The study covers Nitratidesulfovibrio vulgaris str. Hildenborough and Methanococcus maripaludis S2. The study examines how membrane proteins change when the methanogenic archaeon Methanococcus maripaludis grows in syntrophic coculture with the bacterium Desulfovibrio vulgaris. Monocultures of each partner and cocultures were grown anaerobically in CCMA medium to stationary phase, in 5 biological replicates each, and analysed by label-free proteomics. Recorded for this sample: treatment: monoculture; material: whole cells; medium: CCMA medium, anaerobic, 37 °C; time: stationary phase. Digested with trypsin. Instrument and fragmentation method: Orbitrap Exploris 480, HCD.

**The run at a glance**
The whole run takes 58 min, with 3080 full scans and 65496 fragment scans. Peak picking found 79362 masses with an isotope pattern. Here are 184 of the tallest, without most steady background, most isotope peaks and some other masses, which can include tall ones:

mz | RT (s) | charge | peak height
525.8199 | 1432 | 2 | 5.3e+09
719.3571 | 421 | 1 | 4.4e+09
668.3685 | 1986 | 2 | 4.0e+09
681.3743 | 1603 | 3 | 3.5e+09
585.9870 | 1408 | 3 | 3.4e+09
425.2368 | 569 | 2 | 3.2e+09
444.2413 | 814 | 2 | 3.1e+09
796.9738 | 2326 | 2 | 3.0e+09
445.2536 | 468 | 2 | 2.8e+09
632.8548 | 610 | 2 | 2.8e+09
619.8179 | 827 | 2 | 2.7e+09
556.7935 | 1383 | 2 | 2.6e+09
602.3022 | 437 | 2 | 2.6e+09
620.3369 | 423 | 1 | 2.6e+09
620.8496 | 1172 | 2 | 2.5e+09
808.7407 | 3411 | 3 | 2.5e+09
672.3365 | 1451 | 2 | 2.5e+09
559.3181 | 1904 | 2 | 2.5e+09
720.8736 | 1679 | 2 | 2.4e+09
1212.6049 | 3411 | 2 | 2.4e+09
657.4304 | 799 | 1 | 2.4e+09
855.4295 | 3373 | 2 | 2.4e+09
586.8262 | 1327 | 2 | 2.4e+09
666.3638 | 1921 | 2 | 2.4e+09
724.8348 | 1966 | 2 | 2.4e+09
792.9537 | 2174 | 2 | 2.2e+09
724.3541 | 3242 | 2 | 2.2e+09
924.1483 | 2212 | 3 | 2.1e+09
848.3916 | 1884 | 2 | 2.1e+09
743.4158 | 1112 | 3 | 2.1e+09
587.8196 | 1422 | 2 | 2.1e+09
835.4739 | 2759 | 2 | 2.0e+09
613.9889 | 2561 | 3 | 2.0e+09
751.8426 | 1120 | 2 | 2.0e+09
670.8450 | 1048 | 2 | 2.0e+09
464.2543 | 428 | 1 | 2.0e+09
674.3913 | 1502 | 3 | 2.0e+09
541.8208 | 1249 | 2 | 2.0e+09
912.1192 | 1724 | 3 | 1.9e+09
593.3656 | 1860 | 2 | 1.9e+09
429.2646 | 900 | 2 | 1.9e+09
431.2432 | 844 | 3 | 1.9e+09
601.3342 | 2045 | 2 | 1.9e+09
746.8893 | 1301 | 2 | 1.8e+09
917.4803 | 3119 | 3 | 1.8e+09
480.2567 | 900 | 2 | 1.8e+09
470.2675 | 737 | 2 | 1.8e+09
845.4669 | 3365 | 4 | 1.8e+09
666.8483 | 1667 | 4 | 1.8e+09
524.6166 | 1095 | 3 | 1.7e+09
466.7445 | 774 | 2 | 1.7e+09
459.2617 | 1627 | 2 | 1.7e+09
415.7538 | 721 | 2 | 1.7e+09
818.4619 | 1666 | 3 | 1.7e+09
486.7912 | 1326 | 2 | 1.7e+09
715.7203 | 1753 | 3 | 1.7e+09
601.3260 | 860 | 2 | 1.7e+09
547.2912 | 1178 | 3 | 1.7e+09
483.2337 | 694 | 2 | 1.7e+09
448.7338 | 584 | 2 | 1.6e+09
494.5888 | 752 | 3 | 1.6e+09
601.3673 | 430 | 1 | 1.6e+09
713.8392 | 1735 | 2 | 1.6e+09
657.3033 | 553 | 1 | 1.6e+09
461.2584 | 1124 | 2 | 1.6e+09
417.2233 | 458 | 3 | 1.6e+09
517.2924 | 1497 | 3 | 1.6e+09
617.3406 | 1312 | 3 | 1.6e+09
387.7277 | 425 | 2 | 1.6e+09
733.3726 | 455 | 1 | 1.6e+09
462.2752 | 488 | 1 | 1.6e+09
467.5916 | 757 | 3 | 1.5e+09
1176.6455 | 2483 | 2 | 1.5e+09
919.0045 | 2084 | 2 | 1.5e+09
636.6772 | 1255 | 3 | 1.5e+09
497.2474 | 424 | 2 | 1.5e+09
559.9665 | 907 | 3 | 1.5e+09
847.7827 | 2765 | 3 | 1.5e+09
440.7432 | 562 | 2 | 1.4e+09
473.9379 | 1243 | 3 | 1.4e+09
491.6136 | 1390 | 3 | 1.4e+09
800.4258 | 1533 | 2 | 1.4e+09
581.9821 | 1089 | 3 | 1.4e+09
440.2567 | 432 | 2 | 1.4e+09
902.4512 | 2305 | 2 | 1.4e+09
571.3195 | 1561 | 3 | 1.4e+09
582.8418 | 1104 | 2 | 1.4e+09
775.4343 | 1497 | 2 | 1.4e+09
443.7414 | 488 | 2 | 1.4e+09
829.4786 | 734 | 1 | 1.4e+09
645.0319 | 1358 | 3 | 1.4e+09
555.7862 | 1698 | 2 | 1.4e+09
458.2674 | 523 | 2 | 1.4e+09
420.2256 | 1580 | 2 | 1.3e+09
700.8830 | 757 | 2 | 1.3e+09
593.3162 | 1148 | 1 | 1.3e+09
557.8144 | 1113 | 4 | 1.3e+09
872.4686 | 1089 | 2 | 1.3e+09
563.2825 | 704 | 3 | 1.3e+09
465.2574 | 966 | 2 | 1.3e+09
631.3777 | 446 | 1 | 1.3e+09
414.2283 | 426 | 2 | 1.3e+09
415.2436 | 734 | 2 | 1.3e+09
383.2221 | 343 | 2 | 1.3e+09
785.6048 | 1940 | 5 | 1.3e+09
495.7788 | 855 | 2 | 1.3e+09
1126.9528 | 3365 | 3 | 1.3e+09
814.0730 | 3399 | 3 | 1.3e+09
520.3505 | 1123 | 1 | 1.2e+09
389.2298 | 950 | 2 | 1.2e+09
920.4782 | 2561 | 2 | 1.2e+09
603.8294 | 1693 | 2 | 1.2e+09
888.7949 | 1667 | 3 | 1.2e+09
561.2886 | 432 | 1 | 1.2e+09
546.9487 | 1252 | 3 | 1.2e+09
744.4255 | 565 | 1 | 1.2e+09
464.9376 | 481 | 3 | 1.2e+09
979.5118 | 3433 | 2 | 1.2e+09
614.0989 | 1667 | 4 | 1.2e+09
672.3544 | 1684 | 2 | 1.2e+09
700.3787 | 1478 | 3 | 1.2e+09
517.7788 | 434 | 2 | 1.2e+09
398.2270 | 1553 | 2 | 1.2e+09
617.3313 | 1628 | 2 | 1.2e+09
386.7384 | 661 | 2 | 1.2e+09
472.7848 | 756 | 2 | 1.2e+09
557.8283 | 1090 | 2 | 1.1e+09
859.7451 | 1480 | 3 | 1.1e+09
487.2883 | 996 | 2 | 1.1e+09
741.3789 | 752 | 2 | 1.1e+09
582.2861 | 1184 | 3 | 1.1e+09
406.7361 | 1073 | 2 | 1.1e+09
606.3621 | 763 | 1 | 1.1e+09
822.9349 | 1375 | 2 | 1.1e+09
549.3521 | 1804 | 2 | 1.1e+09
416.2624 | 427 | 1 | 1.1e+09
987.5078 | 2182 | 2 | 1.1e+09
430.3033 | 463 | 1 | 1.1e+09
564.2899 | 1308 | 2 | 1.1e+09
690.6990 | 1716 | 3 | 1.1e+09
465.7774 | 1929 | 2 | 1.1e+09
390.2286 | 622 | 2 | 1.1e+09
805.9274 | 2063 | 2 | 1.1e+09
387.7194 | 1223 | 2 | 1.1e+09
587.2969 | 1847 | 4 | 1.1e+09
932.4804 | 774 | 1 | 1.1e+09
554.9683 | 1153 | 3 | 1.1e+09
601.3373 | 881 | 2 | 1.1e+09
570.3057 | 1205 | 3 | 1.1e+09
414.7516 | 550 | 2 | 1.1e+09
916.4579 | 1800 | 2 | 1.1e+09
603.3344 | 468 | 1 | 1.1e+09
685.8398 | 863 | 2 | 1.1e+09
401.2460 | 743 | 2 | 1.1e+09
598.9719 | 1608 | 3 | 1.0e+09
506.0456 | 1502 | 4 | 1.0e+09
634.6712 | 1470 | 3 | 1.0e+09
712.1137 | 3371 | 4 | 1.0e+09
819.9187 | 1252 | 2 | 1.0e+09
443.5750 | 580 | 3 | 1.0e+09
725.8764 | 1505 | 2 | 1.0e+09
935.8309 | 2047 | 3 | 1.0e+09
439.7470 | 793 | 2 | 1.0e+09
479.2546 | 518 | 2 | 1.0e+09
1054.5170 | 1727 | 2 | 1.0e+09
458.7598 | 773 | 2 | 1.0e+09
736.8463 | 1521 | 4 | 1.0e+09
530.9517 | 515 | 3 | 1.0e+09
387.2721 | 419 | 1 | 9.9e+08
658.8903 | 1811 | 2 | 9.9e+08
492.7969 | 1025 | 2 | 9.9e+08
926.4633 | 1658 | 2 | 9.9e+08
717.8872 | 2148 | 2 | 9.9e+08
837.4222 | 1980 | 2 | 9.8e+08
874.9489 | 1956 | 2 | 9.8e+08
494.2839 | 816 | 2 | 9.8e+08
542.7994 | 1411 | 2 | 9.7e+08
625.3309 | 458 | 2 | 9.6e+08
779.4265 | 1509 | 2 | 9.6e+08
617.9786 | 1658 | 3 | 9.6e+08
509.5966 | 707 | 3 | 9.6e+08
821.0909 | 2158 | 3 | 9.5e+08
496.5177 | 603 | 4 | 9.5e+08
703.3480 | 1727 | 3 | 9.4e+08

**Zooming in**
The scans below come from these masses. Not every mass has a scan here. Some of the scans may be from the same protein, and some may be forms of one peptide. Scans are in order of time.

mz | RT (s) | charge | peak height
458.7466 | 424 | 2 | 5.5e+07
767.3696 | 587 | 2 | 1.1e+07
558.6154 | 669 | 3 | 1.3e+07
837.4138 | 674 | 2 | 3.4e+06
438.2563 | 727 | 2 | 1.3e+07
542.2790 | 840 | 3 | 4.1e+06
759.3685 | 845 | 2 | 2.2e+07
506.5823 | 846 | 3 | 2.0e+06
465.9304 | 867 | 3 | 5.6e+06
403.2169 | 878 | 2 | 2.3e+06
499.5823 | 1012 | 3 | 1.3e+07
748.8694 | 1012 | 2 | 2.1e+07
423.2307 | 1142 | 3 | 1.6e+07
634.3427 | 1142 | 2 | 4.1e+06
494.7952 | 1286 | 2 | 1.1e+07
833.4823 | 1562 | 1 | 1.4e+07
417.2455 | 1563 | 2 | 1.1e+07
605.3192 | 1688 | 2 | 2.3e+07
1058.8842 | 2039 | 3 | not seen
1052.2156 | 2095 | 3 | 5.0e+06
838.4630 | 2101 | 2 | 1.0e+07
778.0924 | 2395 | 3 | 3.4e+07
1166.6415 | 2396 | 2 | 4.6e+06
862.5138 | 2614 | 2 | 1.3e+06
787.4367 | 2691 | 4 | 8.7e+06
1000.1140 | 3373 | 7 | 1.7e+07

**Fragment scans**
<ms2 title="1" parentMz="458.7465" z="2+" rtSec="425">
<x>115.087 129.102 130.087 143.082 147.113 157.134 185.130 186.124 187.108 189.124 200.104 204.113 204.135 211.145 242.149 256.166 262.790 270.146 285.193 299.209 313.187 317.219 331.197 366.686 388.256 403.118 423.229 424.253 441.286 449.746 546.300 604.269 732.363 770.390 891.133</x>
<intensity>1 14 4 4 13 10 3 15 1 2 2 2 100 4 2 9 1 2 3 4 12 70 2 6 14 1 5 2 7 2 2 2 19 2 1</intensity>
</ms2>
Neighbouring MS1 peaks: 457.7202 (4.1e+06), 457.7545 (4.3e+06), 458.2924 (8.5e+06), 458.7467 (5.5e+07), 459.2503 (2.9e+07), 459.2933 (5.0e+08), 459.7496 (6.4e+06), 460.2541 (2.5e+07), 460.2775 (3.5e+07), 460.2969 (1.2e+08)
Possible identities:
- ALGEENRK: 0.85
From: Tyrosine--tRNA ligase (tyrS, Q6M0K7)
Ion assignments: {"147.113": "y1", "546.300": "y4", "732.363": "y6", "366.686": "y6++", "423.229": "y7++", "185.130": "b2", "242.149": "b3", "770.390": "b7", "129.102": "y1-H2O", "130.087": "y1-NH3", "157.134": "a2", "449.746": "parent-H2O++"}

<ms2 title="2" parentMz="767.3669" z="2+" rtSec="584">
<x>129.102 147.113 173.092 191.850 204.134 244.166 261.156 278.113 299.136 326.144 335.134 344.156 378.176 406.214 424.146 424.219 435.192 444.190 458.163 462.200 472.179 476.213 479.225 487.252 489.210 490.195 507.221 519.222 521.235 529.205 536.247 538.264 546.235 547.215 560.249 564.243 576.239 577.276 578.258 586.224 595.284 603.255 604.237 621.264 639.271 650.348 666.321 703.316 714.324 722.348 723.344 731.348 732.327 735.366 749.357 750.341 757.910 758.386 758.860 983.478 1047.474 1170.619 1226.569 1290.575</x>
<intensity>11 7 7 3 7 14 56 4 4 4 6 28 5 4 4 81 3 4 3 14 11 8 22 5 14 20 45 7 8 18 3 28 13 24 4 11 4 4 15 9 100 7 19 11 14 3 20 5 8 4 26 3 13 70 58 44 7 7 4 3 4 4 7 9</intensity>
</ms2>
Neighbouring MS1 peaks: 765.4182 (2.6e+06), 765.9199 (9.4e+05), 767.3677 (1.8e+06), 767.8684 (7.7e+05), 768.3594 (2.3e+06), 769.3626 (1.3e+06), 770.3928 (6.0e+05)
Possible identities:
- SM[Oxidation]EVIAREDENPK: 0.90
From: Tyrosine--tRNA ligase (tyrS, Q6M0K7)
Ion assignments: {"147.113": "y1", "244.166": "y2", "487.252": "y4", "1170.619": "y10", "1047.474": "b9", "1290.575": "b11", "129.102": "y1-H2O", "983.478": "b9-CH4SO", "1226.569": "b11-CH4SO", "735.366": "parent-CH4SO++", "758.860": "parent-NH3++"}

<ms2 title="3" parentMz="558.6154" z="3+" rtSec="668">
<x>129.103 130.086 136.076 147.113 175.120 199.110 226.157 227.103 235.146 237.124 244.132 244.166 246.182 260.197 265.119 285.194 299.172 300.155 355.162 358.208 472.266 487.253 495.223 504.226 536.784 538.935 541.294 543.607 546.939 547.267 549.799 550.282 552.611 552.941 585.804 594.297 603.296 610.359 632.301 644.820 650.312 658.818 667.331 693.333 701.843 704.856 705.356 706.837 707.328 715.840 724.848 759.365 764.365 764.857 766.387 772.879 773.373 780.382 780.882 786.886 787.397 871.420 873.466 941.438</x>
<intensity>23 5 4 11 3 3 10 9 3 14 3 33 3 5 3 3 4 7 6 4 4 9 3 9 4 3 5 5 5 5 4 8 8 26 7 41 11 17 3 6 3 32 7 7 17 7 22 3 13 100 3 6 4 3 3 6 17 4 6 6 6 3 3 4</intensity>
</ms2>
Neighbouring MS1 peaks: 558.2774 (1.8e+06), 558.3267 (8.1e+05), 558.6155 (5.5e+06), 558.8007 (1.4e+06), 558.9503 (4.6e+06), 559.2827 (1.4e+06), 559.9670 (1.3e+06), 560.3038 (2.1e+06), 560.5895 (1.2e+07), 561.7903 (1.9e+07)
Compared with scan 2, the neutral mass is about 140.11 Da heavier. Shared peaks include that scan's y1, y2 and y4.
Possible identities:
- RSMEVIAREDENPK: 0.98
From: Tyrosine--tRNA ligase (tyrS, Q6M0K7)
Ion assignments: {"147.113": "y1", "244.166": "y2", "358.208": "y3", "487.253": "y4", "244.132": "y4++", "585.804": "y10++", "759.365": "y13++", "504.226": "b4", "603.296": "b5", "472.266": "b8++", "536.784": "b9++", "594.297": "b10++", "658.818": "b11++", "715.840": "b12++", "764.365": "b13++", "129.103": "y1-H2O", "130.086": "y1-NH3", "226.157": "y2-H2O", "941.438": "y8-NH3", "650.312": "b11-NH3++", "706.837": "b12-H2O++", "707.328": "b12-NH3++", "552.611": "parent-H2O+++", "552.941": "parent-NH3+++"}

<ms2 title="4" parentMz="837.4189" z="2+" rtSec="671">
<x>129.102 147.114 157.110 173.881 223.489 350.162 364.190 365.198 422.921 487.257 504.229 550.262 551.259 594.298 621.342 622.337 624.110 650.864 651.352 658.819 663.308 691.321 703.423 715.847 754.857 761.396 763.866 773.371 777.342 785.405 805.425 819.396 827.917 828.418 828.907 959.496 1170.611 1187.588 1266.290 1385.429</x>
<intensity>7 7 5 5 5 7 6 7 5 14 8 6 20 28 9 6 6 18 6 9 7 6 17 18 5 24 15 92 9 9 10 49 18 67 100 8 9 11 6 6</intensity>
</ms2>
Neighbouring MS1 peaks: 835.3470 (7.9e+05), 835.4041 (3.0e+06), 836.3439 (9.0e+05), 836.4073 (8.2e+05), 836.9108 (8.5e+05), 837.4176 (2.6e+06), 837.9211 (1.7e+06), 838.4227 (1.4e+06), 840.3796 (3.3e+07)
The same neutral mass as scan 3, in a different charge state and at about the same time. Shared peaks include scan 3's b4, b10++, b11++, b12++, y1 and y4.
Possible identities:
- RSMEVIAREDENPK: 0.90
From: Tyrosine--tRNA ligase (tyrS, Q6M0K7)
Ion assignments: {"147.114": "y1", "487.257": "y4", "1170.611": "y10", "504.229": "b4", "1187.588": "b10", "594.298": "b10++", "658.819": "b11++", "715.847": "b12++", "129.102": "y1-H2O", "828.418": "parent-H2O++", "828.907": "parent-NH3++"}

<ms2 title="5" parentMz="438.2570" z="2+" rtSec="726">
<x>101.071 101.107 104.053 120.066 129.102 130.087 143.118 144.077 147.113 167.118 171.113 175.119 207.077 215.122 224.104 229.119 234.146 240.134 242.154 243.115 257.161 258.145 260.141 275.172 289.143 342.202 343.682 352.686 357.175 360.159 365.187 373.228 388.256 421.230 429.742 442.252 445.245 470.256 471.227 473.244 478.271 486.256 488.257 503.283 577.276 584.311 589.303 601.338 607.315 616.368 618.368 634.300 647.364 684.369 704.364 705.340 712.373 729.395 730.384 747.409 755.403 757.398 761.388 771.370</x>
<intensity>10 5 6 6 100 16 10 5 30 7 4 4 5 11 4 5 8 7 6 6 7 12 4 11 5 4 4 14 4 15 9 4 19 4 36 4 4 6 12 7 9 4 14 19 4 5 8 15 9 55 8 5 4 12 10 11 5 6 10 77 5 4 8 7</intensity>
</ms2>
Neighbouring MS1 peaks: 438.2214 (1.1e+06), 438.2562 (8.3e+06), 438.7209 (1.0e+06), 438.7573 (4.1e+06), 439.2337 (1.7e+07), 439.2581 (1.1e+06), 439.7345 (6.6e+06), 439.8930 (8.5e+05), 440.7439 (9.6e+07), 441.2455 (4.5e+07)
Possible identities:
- KMIDLQK: 0.99
From: Tyrosine--tRNA ligase (tyrS, Q6M0K7)
Ion assignments: {"147.113": "y1", "275.172": "y2", "388.256": "y3", "503.283": "y4", "616.368": "y5", "747.409": "y6", "260.141": "b2", "373.228": "b3", "488.257": "b4", "601.338": "b5", "729.395": "b6", "129.102": "y1-H2O", "130.087": "y1-NH3", "257.161": "y2-H2O", "258.145": "y2-NH3", "486.256": "y4-NH3", "730.384": "y6-NH3", "243.115": "b2-NH3", "471.227": "b4-NH3", "584.311": "b5-NH3", "712.373": "b6-NH3", "101.107": "a1", "429.742": "parent-NH3++", "229.119": "internal ID", "342.202": "internal IDL", "357.175": "internal DLQ", "360.159": "internal MID", "473.244": "internal MIDL", "101.071": "Q immonium", "104.053": "M immonium"}

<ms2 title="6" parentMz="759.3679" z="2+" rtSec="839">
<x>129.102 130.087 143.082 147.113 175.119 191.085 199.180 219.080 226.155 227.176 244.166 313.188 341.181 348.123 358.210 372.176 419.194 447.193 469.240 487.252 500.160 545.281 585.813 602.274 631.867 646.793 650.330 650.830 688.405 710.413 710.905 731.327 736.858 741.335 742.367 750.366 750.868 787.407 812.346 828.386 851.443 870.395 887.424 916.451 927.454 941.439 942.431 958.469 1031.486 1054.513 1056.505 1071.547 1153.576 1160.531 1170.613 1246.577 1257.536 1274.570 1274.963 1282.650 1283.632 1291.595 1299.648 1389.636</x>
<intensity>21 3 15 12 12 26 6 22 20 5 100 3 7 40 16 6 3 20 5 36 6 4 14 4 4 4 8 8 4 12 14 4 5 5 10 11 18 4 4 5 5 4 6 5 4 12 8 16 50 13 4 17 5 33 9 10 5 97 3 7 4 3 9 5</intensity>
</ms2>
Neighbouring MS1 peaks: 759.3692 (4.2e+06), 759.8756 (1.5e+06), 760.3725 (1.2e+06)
Against scan 2, this peptide measures about 16.00 Da lighter. Shared peaks include scan 2's y1, y2, y4 and y10. Moved by the same mass: that scan's b9 to 1031.486, b11 to 1274.570.
Possible identities:
- SMEVIAREDENPK: 0.99
From: Tyrosine--tRNA ligase (tyrS, Q6M0K7)
Ion assignments: {"147.113": "y1", "244.166": "y2", "358.210": "y3", "487.252": "y4", "602.274": "y5", "731.327": "y6", "887.424": "y7", "958.469": "y8", "1071.547": "y9", "1170.613": "y10", "585.813": "y10++", "1299.648": "y11", "650.330": "y11++", "219.080": "b2", "348.123": "b3", "447.193": "b4", "787.407": "b7", "916.451": "b8", "1031.486": "b9", "1160.531": "b10", "1274.570": "b11", "129.102": "y1-H2O", "130.087": "y1-NH3", "226.155": "y2-H2O", "341.181": "y3-NH3", "469.240": "y4-H2O", "870.395": "y7-NH3", "941.439": "y8-NH3", "1054.513": "y9-NH3", "1153.576": "y10-NH3", "1257.536": "b11-NH3", "191.085": "a2", "419.194": "a4", "1246.577": "a11", "750.366": "parent-H2O++", "650.830": "y11++ M+1", "750.868": "parent-H2O++ M+1"}

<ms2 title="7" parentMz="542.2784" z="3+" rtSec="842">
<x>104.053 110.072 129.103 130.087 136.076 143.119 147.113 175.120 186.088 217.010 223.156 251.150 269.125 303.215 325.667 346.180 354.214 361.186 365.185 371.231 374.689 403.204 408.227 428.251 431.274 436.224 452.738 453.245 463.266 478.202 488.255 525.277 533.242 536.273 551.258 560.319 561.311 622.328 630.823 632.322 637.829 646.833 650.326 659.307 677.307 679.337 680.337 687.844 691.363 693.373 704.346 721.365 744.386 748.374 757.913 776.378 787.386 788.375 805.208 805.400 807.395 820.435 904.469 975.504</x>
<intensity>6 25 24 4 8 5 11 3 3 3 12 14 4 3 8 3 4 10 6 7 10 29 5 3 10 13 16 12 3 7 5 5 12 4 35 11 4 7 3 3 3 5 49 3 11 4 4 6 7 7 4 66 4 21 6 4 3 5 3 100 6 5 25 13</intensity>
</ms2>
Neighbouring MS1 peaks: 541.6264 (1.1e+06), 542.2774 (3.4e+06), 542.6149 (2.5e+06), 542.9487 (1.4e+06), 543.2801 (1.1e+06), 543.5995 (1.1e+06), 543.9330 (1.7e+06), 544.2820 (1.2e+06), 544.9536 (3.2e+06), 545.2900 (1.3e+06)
Possible identities:
- HLNADVAVGGMEQRK: 0.99
From: Tyrosine--tRNA ligase (tyrS, Q6M0K7)
Ion assignments: {"147.113": "y1", "303.215": "y2", "431.274": "y3", "560.319": "y4", "691.363": "y5", "346.180": "y5++", "748.374": "y6", "374.689": "y6++", "805.400": "y7", "403.204": "y7++", "904.469": "y8", "452.738": "y8++", "975.504": "y9", "488.255": "y9++", "630.823": "y12++", "687.844": "y13++", "744.386": "y14++", "251.150": "b2", "551.258": "b5", "650.326": "b6", "325.667": "b6++", "721.365": "b7", "361.186": "b7++", "820.435": "b8", "129.103": "y1-H2O", "130.087": "y1-NH3", "787.386": "y7-H2O", "788.375": "y7-NH3", "679.337": "y13-NH3++", "533.242": "b5-H2O", "632.322": "b6-H2O", "223.156": "a2", "622.328": "a6", "693.373": "a7", "536.273": "parent-H2O+++", "186.088": "internal NA", "104.053": "M immonium", "110.072": "H immonium"}

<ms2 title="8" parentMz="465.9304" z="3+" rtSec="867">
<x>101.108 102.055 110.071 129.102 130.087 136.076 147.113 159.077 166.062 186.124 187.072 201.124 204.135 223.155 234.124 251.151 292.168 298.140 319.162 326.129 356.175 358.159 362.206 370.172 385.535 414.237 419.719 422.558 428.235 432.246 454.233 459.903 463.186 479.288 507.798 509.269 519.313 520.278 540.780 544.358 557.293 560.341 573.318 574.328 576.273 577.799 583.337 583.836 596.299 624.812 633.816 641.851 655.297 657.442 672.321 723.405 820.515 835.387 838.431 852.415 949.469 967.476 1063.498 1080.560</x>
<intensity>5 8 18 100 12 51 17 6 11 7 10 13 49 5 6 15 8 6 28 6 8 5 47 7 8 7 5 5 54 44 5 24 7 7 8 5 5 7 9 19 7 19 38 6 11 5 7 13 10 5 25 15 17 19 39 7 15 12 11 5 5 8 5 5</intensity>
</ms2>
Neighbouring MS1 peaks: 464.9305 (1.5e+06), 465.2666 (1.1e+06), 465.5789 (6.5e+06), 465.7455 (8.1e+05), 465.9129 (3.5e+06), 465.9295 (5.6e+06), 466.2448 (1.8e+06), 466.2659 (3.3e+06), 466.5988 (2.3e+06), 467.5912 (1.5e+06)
Possible identities:
- IHMGHYLQIRK: 0.99
From: Tyrosine--tRNA ligase (tyrS, Q6M0K7)
Ion assignments: {"147.113": "y1", "544.358": "y4", "657.442": "y5", "479.288": "y7++", "507.798": "y8++", "573.318": "y9++", "641.851": "y10++", "428.235": "y10+++", "251.151": "b2", "576.273": "b5", "370.172": "b6++", "852.415": "b7", "129.102": "y1-H2O", "130.087": "y1-NH3", "223.155": "a2", "326.129": "internal HMG", "463.186": "internal HMGH", "101.108": "K immonium", "110.071": "H immonium", "136.076": "Y immonium"}

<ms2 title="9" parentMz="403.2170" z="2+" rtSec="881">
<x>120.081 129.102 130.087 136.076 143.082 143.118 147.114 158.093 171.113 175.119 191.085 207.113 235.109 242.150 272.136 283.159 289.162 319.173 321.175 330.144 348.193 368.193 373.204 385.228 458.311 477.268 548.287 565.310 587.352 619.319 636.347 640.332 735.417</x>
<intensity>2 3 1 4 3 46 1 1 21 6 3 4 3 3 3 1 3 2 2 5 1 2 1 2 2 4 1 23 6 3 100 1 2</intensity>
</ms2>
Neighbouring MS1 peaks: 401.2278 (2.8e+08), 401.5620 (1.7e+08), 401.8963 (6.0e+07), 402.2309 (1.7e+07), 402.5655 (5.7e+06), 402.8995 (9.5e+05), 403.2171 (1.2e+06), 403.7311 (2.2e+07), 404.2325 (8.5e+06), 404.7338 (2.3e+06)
Relative to scan 6, the neutral mass is about 712.30 Da lighter. Moved by the same mass: scan 6's y7 to 175.119 (y1 here), y10 to 458.311 (y4 here), y11 to 587.352 (y5 here).
Possible identities:
- SMEVIAR: 0.90
From: Tyrosine--tRNA ligase (tyrS, Q6M0K7)
Ion assignments: {"175.119": "y1", "458.311": "y4", "587.352": "y5", "158.093": "y1-NH3", "191.085": "a2"}

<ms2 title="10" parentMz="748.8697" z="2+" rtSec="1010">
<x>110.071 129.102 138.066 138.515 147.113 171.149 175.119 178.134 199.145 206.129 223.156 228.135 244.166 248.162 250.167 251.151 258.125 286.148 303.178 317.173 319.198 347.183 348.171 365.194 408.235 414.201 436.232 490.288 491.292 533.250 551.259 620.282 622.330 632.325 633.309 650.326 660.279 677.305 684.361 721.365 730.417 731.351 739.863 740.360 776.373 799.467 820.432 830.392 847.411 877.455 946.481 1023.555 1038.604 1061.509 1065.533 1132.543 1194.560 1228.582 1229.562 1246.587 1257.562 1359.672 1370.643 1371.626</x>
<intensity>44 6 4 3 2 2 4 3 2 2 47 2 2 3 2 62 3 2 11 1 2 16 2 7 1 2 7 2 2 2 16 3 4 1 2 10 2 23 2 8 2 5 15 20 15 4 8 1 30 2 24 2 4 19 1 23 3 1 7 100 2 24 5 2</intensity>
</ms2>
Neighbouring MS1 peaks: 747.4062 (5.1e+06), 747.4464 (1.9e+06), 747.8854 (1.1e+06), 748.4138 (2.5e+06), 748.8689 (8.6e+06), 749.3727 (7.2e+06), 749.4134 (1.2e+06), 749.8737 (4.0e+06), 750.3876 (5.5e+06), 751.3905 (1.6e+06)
Compared with scan 7, the neutral mass is about 128.09 Da lighter. Shared peaks include that scan's b2, b5, b6, b7 and b8. Shifted by that mass: that scan's y3 to 303.178 (y2 here), y6 to 620.282 (y5 here), y7 to 677.305 (y6 here), y8 to 776.373 (y7 here), y9 to 847.411 (y8 here).
Possible identities:
- HLNADVAVGGMEQR: 0.99
From: Tyrosine--tRNA ligase (tyrS, Q6M0K7)
Ion assignments: {"175.119": "y1", "303.178": "y2", "620.282": "y5", "677.305": "y6", "776.373": "y7", "847.411": "y8", "946.481": "y9", "1061.509": "y10", "1132.543": "y11", "1246.587": "y12", "1359.672": "y13", "251.151": "b2", "365.194": "b3", "436.232": "b4", "551.259": "b5", "650.326": "b6", "721.365": "b7", "820.432": "b8", "877.455": "b9", "1194.560": "b12", "286.148": "y2-NH3", "660.279": "y6-NH3", "830.392": "y8-NH3", "1228.582": "y12-H2O", "1229.562": "y12-NH3", "347.183": "b3-H2O", "348.171": "b3-NH3", "223.156": "a2", "408.235": "a4", "622.330": "a6", "739.863": "parent-H2O++", "740.360": "parent-NH3++", "228.135": "internal LN", "414.201": "internal LNAD", "110.071": "H immonium"}

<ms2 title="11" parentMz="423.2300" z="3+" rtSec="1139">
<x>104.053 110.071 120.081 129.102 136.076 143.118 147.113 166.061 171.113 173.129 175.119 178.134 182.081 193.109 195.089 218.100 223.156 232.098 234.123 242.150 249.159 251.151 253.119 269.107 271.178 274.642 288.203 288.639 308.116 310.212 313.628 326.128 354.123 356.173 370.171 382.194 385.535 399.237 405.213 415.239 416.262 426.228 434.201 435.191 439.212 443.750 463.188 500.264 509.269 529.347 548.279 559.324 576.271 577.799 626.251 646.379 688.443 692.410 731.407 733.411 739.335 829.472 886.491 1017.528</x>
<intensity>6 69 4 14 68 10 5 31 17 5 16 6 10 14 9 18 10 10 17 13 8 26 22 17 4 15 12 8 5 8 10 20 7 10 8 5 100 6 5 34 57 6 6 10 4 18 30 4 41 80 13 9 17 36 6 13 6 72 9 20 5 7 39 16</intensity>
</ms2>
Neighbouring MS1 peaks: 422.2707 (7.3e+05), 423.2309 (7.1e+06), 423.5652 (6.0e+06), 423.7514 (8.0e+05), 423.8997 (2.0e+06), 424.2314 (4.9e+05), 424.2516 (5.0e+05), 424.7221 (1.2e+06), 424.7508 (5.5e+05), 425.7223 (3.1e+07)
Against scan 8, this peptide measures about 128.10 Da lighter. Recurring here: scan 8's b2, b5 and b6++. Shifted by that mass, divided by the ion's charge: scan 8's y4 to 416.262 (y3 here), y5 to 529.347 (y4 here), y7++ to 415.239 (y6++ here), y8++ to 443.750 (y7++ here), y9++ to 509.269 (y8++ here).
Possible identities:
- IHMGHYLQIR: 0.99
From: Tyrosine--tRNA ligase (tyrS, Q6M0K7)
Ion assignments: {"175.119": "y1", "288.203": "y2", "416.262": "y3", "529.347": "y4", "692.410": "y5", "829.472": "y6", "415.239": "y6++", "886.491": "y7", "443.750": "y7++", "1017.528": "y8", "509.269": "y8++", "577.799": "y9++", "385.535": "y9+++", "251.151": "b2", "382.194": "b3", "439.212": "b4", "576.271": "b5", "288.639": "b5++", "739.335": "b6", "370.171": "b6++", "271.178": "y2-NH3", "399.237": "y3-NH3", "223.156": "a2", "548.279": "a5", "195.089": "internal GH", "242.150": "internal LQ", "269.107": "internal HM", "326.128": "internal HMG", "405.213": "internal YLQ", "463.188": "internal HMGH", "104.053": "M immonium", "110.071": "H immonium", "136.076": "Y immonium"}

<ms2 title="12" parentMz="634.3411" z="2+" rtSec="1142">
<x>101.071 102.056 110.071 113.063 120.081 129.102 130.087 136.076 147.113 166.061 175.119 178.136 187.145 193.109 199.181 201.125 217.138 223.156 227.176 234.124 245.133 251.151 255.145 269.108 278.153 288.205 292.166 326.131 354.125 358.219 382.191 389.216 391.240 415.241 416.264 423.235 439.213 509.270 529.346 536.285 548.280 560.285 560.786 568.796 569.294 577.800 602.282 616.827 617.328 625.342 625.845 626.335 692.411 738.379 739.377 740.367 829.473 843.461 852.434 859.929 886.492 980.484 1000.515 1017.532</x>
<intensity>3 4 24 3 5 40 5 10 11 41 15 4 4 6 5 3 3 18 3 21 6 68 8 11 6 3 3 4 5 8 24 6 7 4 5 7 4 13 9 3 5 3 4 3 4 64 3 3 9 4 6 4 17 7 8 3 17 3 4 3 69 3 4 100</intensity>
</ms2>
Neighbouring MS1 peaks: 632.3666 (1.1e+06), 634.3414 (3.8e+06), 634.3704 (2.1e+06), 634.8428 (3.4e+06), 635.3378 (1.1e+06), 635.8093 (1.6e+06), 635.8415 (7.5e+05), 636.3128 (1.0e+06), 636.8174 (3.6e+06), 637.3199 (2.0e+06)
Same neutral mass as scan 11, at another charge and at about the same time. Shared peaks include scan 11's y4, y5, y6, y6++, y7, y8, y8++ and y9++.
Possible identities:
- IHMGHYLQIR: 0.99
From: Tyrosine--tRNA ligase (tyrS, Q6M0K7)
Ion assignments: {"175.119": "y1", "288.205": "y2", "416.264": "y3", "529.346": "y4", "692.411": "y5", "829.473": "y6", "415.241": "y6++", "886.492": "y7", "1017.532": "y8", "509.270": "y8++", "577.800": "y9++", "251.151": "b2", "382.191": "b3", "439.213": "b4", "980.484": "b8", "1000.515": "y8-NH3", "223.156": "a2", "625.342": "parent-H2O++", "269.108": "internal HM", "326.131": "internal HMG", "101.071": "Q immonium", "110.071": "H immonium", "136.076": "Y immonium", "625.845": "parent-H2O++ M+1"}

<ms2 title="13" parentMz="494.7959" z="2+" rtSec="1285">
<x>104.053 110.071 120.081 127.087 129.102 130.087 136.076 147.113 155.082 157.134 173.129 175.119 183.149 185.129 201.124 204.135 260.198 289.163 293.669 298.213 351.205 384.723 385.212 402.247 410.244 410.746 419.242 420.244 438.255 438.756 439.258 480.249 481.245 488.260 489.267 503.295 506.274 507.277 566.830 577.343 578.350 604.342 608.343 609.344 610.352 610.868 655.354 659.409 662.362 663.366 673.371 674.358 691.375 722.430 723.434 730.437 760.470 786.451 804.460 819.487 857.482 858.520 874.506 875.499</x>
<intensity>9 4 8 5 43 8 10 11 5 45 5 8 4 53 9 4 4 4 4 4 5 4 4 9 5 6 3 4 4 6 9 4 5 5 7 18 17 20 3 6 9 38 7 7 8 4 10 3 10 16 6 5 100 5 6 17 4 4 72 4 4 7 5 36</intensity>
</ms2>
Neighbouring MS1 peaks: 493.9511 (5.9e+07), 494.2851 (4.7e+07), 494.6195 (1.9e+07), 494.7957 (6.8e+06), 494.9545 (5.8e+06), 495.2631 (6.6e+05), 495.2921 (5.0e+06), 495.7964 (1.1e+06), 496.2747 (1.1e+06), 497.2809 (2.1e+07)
Possible identities:
- LALSTTLNR: 0.99
From: Tyrosine--tRNA ligase (tyrS, Q6M0K7)
Ion assignments: {"175.119": "y1", "289.163": "y2", "402.247": "y3", "503.295": "y4", "604.342": "y5", "691.375": "y6", "804.460": "y7", "875.499": "y8", "438.255": "y8++", "185.129": "b2", "298.213": "b3", "293.669": "y5-H2O++", "673.371": "y6-H2O", "786.451": "y7-H2O", "857.482": "y8-H2O", "157.134": "a2", "173.129": "internal LS-CO", "201.124": "internal LS"}
Probably mixed in: RVYSVGPLKEFGK, 3+, precursor 493.95. Ions: y1 147.113, y2 204.135, y3 351.205, b3 419.242, y4 480.249, b4 506.274, y5 608.343, b6 662.362

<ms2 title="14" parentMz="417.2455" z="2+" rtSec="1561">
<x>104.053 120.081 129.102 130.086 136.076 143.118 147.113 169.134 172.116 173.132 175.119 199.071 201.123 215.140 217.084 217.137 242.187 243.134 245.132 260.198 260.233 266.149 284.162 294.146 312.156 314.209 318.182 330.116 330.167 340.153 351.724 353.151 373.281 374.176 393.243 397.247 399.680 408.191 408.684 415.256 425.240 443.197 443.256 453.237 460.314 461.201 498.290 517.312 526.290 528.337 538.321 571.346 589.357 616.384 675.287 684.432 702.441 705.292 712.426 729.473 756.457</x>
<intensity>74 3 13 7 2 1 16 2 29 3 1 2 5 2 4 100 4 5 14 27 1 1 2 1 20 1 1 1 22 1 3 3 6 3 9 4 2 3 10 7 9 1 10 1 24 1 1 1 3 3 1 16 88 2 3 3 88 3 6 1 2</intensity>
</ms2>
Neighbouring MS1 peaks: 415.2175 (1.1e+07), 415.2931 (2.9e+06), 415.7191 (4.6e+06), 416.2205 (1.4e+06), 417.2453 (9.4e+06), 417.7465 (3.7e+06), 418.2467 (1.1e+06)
Possible identities:
- MLESILK: 0.99
From: Tyrosine--tRNA ligase (tyrS, Q6M0K7)
Ion assignments: {"147.113": "y1", "260.198": "y2", "373.281": "y3", "460.314": "y4", "589.357": "y5", "702.441": "y6", "351.724": "y6++", "245.132": "b2", "374.176": "b3", "129.102": "y1-H2O", "130.086": "y1-NH3", "242.187": "y2-H2O", "571.346": "y5-H2O", "684.432": "y6-H2O", "443.197": "b4-H2O", "217.137": "a2", "199.071": "internal ES-H2O", "201.123": "internal SI", "215.140": "internal LE-CO", "217.084": "internal ES", "243.134": "internal LE", "312.156": "internal LES-H2O", "314.209": "internal SIL", "330.167": "internal LES", "104.053": "M immonium"}

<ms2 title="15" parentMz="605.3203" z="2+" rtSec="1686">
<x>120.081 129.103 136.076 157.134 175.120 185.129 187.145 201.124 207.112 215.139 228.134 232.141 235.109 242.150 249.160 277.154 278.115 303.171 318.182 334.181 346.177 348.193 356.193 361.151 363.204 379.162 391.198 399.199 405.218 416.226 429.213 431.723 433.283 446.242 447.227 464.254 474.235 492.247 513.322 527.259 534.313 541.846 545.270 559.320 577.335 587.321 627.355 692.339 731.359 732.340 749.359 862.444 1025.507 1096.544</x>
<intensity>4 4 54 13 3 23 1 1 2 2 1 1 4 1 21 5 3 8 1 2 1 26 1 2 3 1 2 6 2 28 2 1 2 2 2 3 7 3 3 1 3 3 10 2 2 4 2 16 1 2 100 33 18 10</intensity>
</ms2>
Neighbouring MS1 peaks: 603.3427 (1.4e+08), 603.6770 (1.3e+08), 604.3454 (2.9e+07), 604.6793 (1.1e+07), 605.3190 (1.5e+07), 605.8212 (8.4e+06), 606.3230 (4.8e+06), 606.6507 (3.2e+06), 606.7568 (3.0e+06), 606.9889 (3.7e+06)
Possible identities:
- IAYIGFEPSGR: 0.99
From: Tyrosine--tRNA ligase (tyrS, Q6M0K7)
Ion assignments: {"175.120": "y1", "232.141": "y2", "416.226": "y4", "545.270": "y5", "692.339": "y6", "749.359": "y7", "862.444": "y8", "431.723": "y8++", "1025.507": "y9", "1096.544": "y10", "185.129": "b2", "348.193": "b3", "399.199": "y4-NH3", "527.259": "y5-H2O", "157.134": "a2", "207.112": "internal AY-CO", "235.109": "internal AY", "249.160": "internal YI-CO", "277.154": "internal YI", "318.182": "internal IGF", "447.227": "internal IGFE", "120.081": "F immonium", "136.076": "Y immonium"}

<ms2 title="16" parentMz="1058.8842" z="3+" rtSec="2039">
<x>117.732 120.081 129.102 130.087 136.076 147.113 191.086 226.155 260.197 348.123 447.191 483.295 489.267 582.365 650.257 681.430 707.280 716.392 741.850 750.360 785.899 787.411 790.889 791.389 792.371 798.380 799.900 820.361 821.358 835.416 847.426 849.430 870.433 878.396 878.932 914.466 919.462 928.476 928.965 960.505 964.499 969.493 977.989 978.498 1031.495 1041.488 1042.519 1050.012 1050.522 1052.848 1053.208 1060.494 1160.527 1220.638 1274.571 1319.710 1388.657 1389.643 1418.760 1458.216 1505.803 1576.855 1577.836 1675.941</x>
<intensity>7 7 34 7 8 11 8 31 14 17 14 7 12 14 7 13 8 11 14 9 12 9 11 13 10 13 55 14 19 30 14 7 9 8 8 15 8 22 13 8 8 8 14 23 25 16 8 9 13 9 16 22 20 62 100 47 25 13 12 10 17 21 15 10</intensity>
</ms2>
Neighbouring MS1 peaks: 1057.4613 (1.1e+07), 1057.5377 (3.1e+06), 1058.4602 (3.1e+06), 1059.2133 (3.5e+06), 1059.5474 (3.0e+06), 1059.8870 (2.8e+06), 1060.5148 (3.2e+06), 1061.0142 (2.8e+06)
Against scan 6, this peptide measures about 1656.91 Da heavier. Shared peaks include that scan's b3, b4, b7, b9, b10, b11 and y1.
Possible identities:
- SMEVIAREDENPKVASVVYPLMQVNDIK: 0.99
From: Tyrosine--tRNA ligase (tyrS, Q6M0K7)
Ion assignments: {"147.113": "y1", "260.197": "y2", "489.267": "y4", "716.392": "y6", "847.426": "y7", "960.505": "y8", "1220.638": "y10", "1319.710": "y11", "1418.760": "y12", "1505.803": "y13", "1576.855": "y14", "1675.941": "y15", "348.123": "b3", "447.191": "b4", "787.411": "b7", "1031.495": "b9", "1160.527": "b10", "1274.571": "b11", "750.360": "b13++", "799.900": "b14++", "835.416": "b15++", "878.932": "b16++", "928.476": "b17++", "977.989": "b18++", "1458.216": "b26++", "129.102": "y1-H2O", "130.087": "y1-NH3", "741.850": "b13-NH3++", "790.889": "b14-H2O++", "791.389": "b14-NH3++", "870.433": "b16-NH3++", "919.462": "b17-H2O++", "969.493": "b18-NH3++", "1050.522": "b19-H2O++", "191.086": "a2", "1053.208": "parent-NH3+++", "226.155": "internal PK", "483.295": "internal PKVAS", "582.365": "internal PKVASV", "136.076": "Y immonium", "978.498": "b18++ M+1"}

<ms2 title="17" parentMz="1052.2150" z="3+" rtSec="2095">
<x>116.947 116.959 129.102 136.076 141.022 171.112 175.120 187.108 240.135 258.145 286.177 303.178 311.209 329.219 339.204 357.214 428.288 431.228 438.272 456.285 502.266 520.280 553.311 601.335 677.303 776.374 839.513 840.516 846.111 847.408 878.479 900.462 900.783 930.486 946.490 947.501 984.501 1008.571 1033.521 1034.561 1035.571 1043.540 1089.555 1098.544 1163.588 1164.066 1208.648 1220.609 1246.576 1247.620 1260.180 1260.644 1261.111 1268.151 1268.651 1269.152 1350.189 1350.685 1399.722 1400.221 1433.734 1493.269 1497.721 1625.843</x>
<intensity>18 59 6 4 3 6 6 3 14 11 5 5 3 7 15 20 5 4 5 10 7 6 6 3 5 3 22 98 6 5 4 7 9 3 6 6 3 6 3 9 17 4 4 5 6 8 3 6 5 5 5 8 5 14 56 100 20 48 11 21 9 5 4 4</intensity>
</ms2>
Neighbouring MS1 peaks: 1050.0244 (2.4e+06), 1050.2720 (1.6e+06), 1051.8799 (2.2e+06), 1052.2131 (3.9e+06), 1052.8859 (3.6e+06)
Compared with scan 10, this peptide measures about 1657.90 Da heavier. Recurring here: scan 10's y1, y2, y6, y7, y8, y9 and y12.
Possible identities:
- VASVVYPLMQ[Deamidated]VNDIKHLNADVAVGGMEQR: 0.50
- VASVVYPLMQVN[Deamidated]DIKHLNADVAVGGMEQR: 0.15
- VASVVYPLMQVNDIKHLN[Deamidated]ADVAVGGMEQR: 0.10
- VASVVYPLMQVNDIKHLNADVAVGGMEQR isolated at M+1: 0.05
From: Tyrosine--tRNA ligase (tyrS, Q6M0K7)
Ion assignments, assuming the first: {"175.120": "y1", "303.178": "y2", "677.303": "y6", "776.374": "y7", "847.408": "y8", "946.490": "y9", "1246.576": "y12", "1033.521": "y19++", "1163.588": "y21++", "1268.651": "y23++", "1350.189": "y24++", "1399.722": "y25++", "171.112": "b2", "258.145": "b3", "357.214": "b4", "456.285": "b5", "1089.555": "b10", "1268.151": "b24++", "240.135": "b3-H2O", "339.204": "b4-H2O", "438.272": "b5-H2O", "601.335": "b6-H2O", "329.219": "a4", "428.288": "a5", "286.177": "internal SVV", "136.076": "Y immonium", "947.501": "y9 M+1", "1269.152": "y23++ M+1", "1350.685": "y24++ M+1", "1400.221": "y25++ M+1"}

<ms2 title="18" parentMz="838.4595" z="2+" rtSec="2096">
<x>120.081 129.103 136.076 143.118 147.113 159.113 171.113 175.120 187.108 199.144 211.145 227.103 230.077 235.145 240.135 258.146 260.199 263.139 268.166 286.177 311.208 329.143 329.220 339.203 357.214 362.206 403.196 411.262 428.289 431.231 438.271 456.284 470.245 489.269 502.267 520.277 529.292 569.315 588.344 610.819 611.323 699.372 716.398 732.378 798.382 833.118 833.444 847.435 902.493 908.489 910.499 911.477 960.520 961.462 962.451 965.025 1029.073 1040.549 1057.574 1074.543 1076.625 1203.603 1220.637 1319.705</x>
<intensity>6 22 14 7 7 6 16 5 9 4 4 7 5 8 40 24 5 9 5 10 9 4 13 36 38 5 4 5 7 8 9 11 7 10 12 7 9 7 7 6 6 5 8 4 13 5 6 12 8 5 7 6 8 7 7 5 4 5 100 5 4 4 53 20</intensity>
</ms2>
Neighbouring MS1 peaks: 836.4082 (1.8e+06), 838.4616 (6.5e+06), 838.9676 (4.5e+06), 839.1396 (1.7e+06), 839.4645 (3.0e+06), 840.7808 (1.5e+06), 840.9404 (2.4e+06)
Compared with scan 16, the neutral mass is about 1498.73 Da lighter. Recurring here: that scan's y1, y2, y4, y7, y10 and y11.
Possible identities:
- VASVVYPLMQVNDIK: 0.99
From: Tyrosine--tRNA ligase (tyrS, Q6M0K7)
Ion assignments: {"147.113": "y1", "260.199": "y2", "489.269": "y4", "847.435": "y7", "1057.574": "y9", "529.292": "y9++", "1220.637": "y10", "610.819": "y10++", "1319.705": "y11", "171.113": "b2", "258.146": "b3", "357.214": "b4", "456.284": "b5", "716.398": "b7", "960.520": "b9", "129.103": "y1-H2O", "699.372": "y6-NH3", "1040.549": "y9-NH3", "1203.603": "y10-NH3", "240.135": "b3-H2O", "339.203": "b4-H2O", "438.271": "b5-H2O", "143.118": "a2", "329.220": "a4", "428.289": "a5", "159.113": "internal SV-CO", "187.108": "internal SV", "199.144": "internal VV", "211.145": "internal PL", "230.077": "internal ND", "235.145": "internal VY-CO", "263.139": "internal VY", "268.166": "internal SVV-H2O", "286.177": "internal SVV", "362.206": "internal VVY", "470.245": "internal PLMQ", "569.315": "internal PLMQV", "136.076": "Y immonium", "611.323": "y10++ M+1"}

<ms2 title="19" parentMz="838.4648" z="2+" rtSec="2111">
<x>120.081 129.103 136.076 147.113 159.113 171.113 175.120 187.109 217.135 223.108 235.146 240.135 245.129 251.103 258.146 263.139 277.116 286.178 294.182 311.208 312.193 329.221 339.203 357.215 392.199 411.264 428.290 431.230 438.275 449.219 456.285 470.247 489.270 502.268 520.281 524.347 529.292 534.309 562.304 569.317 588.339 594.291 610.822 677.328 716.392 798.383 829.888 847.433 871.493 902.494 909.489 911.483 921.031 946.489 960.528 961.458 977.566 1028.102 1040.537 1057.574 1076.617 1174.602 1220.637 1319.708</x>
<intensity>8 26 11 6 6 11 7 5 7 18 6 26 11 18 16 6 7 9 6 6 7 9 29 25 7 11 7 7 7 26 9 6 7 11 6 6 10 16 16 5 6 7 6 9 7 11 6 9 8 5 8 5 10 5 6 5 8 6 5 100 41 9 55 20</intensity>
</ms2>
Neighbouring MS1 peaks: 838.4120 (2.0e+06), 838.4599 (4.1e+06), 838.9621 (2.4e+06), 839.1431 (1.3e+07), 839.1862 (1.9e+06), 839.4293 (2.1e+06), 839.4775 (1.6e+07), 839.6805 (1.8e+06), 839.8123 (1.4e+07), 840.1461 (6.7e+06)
The same precursor as scan 18 and at about the same time. Shared peaks include that scan's y1, y4, y7, y9, y9++, y10, y10++ and y11.
Possible identities:
- VASVVYPLMQVNDIK: 0.99
From: Tyrosine--tRNA ligase (tyrS, Q6M0K7)
Ion assignments: {"147.113": "y1", "489.270": "y4", "588.339": "y5", "847.433": "y7", "1057.574": "y9", "529.292": "y9++", "1220.637": "y10", "610.822": "y10++", "1319.708": "y11", "171.113": "b2", "258.146": "b3", "357.215": "b4", "456.285": "b5", "716.392": "b7", "960.528": "b9", "129.103": "y1-H2O", "1040.537": "y9-NH3", "520.281": "y9-H2O++", "240.135": "b3-H2O", "339.203": "b4-H2O", "438.275": "b5-H2O", "329.221": "a4", "428.290": "a5", "159.113": "internal SV-CO", "187.109": "internal SV", "235.146": "internal VY-CO", "263.139": "internal VY", "286.178": "internal SVV", "470.247": "internal PLMQ", "569.317": "internal PLMQV", "136.076": "Y immonium"}

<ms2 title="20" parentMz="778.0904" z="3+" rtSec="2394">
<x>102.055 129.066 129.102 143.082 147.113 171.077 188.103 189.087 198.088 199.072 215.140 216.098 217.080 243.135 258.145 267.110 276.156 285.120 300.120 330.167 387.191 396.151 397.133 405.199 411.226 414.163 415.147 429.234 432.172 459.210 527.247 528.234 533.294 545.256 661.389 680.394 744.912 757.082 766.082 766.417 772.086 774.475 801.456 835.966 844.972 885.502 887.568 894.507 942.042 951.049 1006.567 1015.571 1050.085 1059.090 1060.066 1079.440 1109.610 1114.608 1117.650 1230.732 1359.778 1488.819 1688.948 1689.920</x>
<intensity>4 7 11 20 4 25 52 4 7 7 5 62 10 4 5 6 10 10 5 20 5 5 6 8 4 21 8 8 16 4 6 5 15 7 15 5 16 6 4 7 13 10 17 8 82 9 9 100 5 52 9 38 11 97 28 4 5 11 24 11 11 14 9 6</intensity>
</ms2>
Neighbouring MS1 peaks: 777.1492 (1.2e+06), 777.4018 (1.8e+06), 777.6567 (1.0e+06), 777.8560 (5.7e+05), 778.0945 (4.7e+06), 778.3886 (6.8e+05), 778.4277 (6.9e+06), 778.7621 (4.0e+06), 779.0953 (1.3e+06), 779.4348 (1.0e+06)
Possible identities:
- NTSEIVSIEELTELLKKEEK: 0.99
From: Tyrosine--tRNA ligase (tyrS, Q6M0K7)
Ion assignments: {"147.113": "y1", "276.156": "y2", "405.199": "y3", "533.294": "y4", "661.389": "y5", "774.475": "y6", "1117.650": "y9", "1230.732": "y10", "1359.778": "y11", "680.394": "y11++", "1488.819": "y12", "744.912": "y12++", "801.456": "y13++", "1688.948": "y14", "844.972": "y14++", "894.507": "y15++", "951.049": "y16++", "1015.571": "y17++", "1059.090": "y18++", "1109.610": "y19++", "216.098": "b2", "432.172": "b4", "545.256": "b5", "129.102": "y1-H2O", "258.145": "y2-H2O", "387.191": "y3-H2O", "835.966": "y14-H2O++", "885.502": "y15-H2O++", "942.042": "y16-H2O++", "1006.567": "y17-H2O++", "1050.085": "y18-H2O++", "198.088": "b2-H2O", "199.072": "b2-NH3", "285.120": "b3-H2O", "414.163": "b4-H2O", "415.147": "b4-NH3", "527.247": "b5-H2O", "528.234": "b5-NH3", "188.103": "a2", "772.086": "parent-H2O+++", "171.077": "internal TS-H2O", "189.087": "internal TS", "215.140": "internal LT", "217.080": "internal SE", "243.135": "internal EI", "330.167": "internal SEI", "429.234": "internal SEIV", "459.210": "internal SIEE", "102.055": "E immonium"}

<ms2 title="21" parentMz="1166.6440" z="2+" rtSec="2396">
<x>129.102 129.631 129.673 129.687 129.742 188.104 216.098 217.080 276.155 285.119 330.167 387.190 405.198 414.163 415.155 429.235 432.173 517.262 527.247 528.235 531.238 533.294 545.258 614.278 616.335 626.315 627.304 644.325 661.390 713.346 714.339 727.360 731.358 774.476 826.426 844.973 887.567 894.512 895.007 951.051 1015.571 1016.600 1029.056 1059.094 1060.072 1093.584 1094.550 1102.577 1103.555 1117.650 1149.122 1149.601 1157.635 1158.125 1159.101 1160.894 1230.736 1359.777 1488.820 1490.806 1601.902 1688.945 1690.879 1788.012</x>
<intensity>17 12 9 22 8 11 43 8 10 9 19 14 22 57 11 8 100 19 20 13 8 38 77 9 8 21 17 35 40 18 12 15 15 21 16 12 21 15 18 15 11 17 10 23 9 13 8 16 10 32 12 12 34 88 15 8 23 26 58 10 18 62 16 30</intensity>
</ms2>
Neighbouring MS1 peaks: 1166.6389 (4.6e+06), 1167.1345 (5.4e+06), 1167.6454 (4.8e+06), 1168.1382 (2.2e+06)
Same neutral mass as scan 20, at another charge and at about the same time. Recurring here: that scan's y11, y12, y14, y14++, y15++, y16++, y17++ and y18++.
Possible identities:
- NTSEIVSIEELTELLKKEEK: 0.90
From: Tyrosine--tRNA ligase (tyrS, Q6M0K7)
Ion assignments: {"276.155": "y2", "405.198": "y3", "533.294": "y4", "661.390": "y5", "774.476": "y6", "887.567": "y7", "1016.600": "y8", "1117.650": "y9", "1230.736": "y10", "1359.777": "y11", "1488.820": "y12", "1601.902": "y13", "1688.945": "y14", "844.973": "y14++", "1788.012": "y15", "894.512": "y15++", "951.051": "y16++", "1015.571": "y17++", "1059.094": "y18++", "216.098": "b2", "432.173": "b4", "545.258": "b5", "644.325": "b6", "731.358": "b7", "1029.056": "b18++", "1093.584": "b19++", "129.102": "y1-H2O", "387.190": "y3-H2O", "285.119": "b3-H2O", "414.163": "b4-H2O", "527.247": "b5-H2O", "528.235": "b5-NH3", "626.315": "b6-H2O", "627.304": "b6-NH3", "713.346": "b7-H2O", "714.339": "b7-NH3", "826.426": "b8-H2O", "188.104": "a2", "517.262": "a5", "616.335": "a6", "1157.635": "parent-H2O++", "1158.125": "parent-NH3++", "330.167": "internal SEI", "429.235": "internal SEIV", "895.007": "y15++ M+1"}

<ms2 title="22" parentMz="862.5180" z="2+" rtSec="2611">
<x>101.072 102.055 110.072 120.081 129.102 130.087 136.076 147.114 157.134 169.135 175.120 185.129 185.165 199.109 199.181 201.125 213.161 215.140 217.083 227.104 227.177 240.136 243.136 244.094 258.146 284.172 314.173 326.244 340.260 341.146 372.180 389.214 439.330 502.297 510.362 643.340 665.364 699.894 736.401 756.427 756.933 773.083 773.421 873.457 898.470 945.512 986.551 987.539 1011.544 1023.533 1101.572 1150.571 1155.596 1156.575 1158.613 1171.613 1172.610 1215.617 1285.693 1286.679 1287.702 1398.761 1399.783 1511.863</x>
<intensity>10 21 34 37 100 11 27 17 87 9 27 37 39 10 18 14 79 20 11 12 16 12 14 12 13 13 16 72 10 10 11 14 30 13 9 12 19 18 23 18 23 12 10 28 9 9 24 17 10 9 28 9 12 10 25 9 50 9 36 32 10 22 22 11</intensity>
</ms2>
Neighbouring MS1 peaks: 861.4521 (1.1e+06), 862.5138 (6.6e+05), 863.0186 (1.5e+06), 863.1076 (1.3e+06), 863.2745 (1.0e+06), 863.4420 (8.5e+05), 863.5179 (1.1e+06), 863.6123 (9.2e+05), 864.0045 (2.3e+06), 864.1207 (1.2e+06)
Possible identities:
- IVILLADLHAYLNQK: 0.90
From: Tyrosine--tRNA ligase (tyrS, Q6M0K7)
Ion assignments: {"147.114": "y1", "389.214": "y3", "502.297": "y4", "665.364": "y5", "736.401": "y6", "873.457": "y7", "986.551": "y8", "1101.572": "y9", "1172.610": "y10", "1285.693": "y11", "1398.761": "y12", "699.894": "y12++", "1511.863": "y13", "756.427": "y13++", "213.161": "b2", "326.244": "b3", "439.330": "b4", "129.102": "y1-H2O", "130.087": "y1-NH3", "258.146": "y2-NH3", "1155.596": "y10-NH3", "185.165": "a2", "157.134": "internal LA-CO", "185.129": "internal LA", "199.181": "internal IL-CO", "227.177": "internal IL", "340.260": "internal ILL", "101.072": "Q immonium", "110.072": "H immonium", "136.076": "Y immonium", "756.933": "y13++ M+1"}

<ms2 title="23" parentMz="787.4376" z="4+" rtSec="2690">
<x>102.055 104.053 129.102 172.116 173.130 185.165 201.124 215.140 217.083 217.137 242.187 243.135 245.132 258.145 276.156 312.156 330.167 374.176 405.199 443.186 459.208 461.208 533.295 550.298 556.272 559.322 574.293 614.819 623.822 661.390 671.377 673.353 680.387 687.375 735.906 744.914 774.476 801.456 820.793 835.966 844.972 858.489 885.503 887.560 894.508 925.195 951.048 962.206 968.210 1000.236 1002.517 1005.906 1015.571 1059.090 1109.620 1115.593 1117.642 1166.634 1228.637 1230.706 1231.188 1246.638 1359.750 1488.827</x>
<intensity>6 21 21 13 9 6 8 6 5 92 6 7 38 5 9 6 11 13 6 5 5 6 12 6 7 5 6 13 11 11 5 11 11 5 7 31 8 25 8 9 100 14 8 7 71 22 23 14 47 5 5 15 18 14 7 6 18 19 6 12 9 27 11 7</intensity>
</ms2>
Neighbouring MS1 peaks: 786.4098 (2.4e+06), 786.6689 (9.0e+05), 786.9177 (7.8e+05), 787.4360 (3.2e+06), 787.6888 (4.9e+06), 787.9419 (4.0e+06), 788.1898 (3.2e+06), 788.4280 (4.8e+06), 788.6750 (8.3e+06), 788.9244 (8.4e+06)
Relative to scan 21, the neutral mass is about 814.45 Da heavier. Recurring here: scan 21's y7, y9, y12, y14++, y15++, y16++, y17++ and y18++. Moved by the same mass: that scan's b4 to 1246.638 (b11 here).
Possible identities:
- MLESILKNTSEIVSIEELTELLKKEEK: 0.99
From: Tyrosine--tRNA ligase (tyrS, Q6M0K7)
Ion assignments: {"276.156": "y2", "405.199": "y3", "533.295": "y4", "661.390": "y5", "774.476": "y6", "887.560": "y7", "1117.642": "y9", "559.322": "y9++", "680.387": "y11++", "1488.827": "y12", "744.914": "y12++", "801.456": "y13++", "844.972": "y14++", "894.508": "y15++", "951.048": "y16++", "1015.571": "y17++", "1059.090": "y18++", "1109.620": "y19++", "1166.634": "y20++", "820.793": "y21+++", "858.489": "y22+++", "925.195": "y24+++", "968.210": "y25+++", "1005.906": "y26+++", "245.132": "b2", "374.176": "b3", "461.208": "b4", "574.293": "b5", "687.375": "b6", "1246.638": "b11", "623.822": "b11++", "129.102": "y1-H2O", "258.145": "y2-H2O", "735.906": "y12-H2O++", "835.966": "y14-H2O++", "885.503": "y15-H2O++", "550.298": "b10-H2O++", "1228.637": "b11-H2O", "614.819": "b11-H2O++", "217.137": "a2", "173.130": "internal SI-CO", "201.124": "internal SI", "215.140": "internal LT", "217.083": "internal ES", "242.187": "internal LK", "243.135": "internal LE", "312.156": "internal LES-H2O", "330.167": "internal LES", "459.208": "internal SIEE", "102.055": "E immonium", "104.053": "M immonium"}

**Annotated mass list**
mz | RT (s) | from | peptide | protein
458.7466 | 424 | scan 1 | ALGEENRK | tyrS
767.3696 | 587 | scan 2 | SM[Oxidation]EVIAREDENPK | tyrS
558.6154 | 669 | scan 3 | RSMEVIAREDENPK | tyrS
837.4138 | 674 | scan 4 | RSMEVIAREDENPK | tyrS
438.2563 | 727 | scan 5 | KMIDLQK | tyrS
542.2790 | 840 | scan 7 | HLNADVAVGGMEQRK | tyrS
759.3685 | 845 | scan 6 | SMEVIAREDENPK | tyrS
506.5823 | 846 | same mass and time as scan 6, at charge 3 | SMEVIAREDENPK | tyrS
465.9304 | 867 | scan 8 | IHMGHYLQIRK | tyrS
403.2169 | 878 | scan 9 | SMEVIAR | tyrS
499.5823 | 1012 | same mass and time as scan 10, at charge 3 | HLNADVAVGGMEQR | tyrS
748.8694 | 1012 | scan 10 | HLNADVAVGGMEQR | tyrS
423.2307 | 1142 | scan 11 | IHMGHYLQIR | tyrS
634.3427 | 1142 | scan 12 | IHMGHYLQIR | tyrS
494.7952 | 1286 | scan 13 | LALSTTLNR | tyrS
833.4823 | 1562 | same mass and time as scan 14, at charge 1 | MLESILK | tyrS
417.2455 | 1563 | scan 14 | MLESILK | tyrS
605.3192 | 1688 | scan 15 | IAYIGFEPSGR | tyrS
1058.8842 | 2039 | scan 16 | SMEVIAREDENPKVASVVYPLMQVNDIK | tyrS
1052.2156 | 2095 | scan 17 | VASVVYPLMQ[Deamidated]VNDIKHLNADVAVGGMEQR (modification uncertain) | tyrS
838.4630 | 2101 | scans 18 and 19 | VASVVYPLMQVNDIK | tyrS
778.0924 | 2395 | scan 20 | NTSEIVSIEELTELLKKEEK | tyrS
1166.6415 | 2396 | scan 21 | NTSEIVSIEELTELLKKEEK | tyrS
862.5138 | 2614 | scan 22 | IVILLADLHAYLNQK | tyrS
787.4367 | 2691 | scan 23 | MLESILKNTSEIVSIEELTELLKKEEK | tyrS
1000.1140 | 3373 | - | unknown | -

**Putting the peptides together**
- Scans 1, 2, 3, 4, 5, 6, 7, 8, 9, 10, 11, 12, 13, 14, 15, 16, 17, 18, 19, 20, 21, 22 and 23: 18 peptides of Tyrosine--tRNA ligase (tyrS, Q6M0K7). These scans cover residues 11-65, 70-84, 92-99, 129-137 and 140-183 of its 319 residues.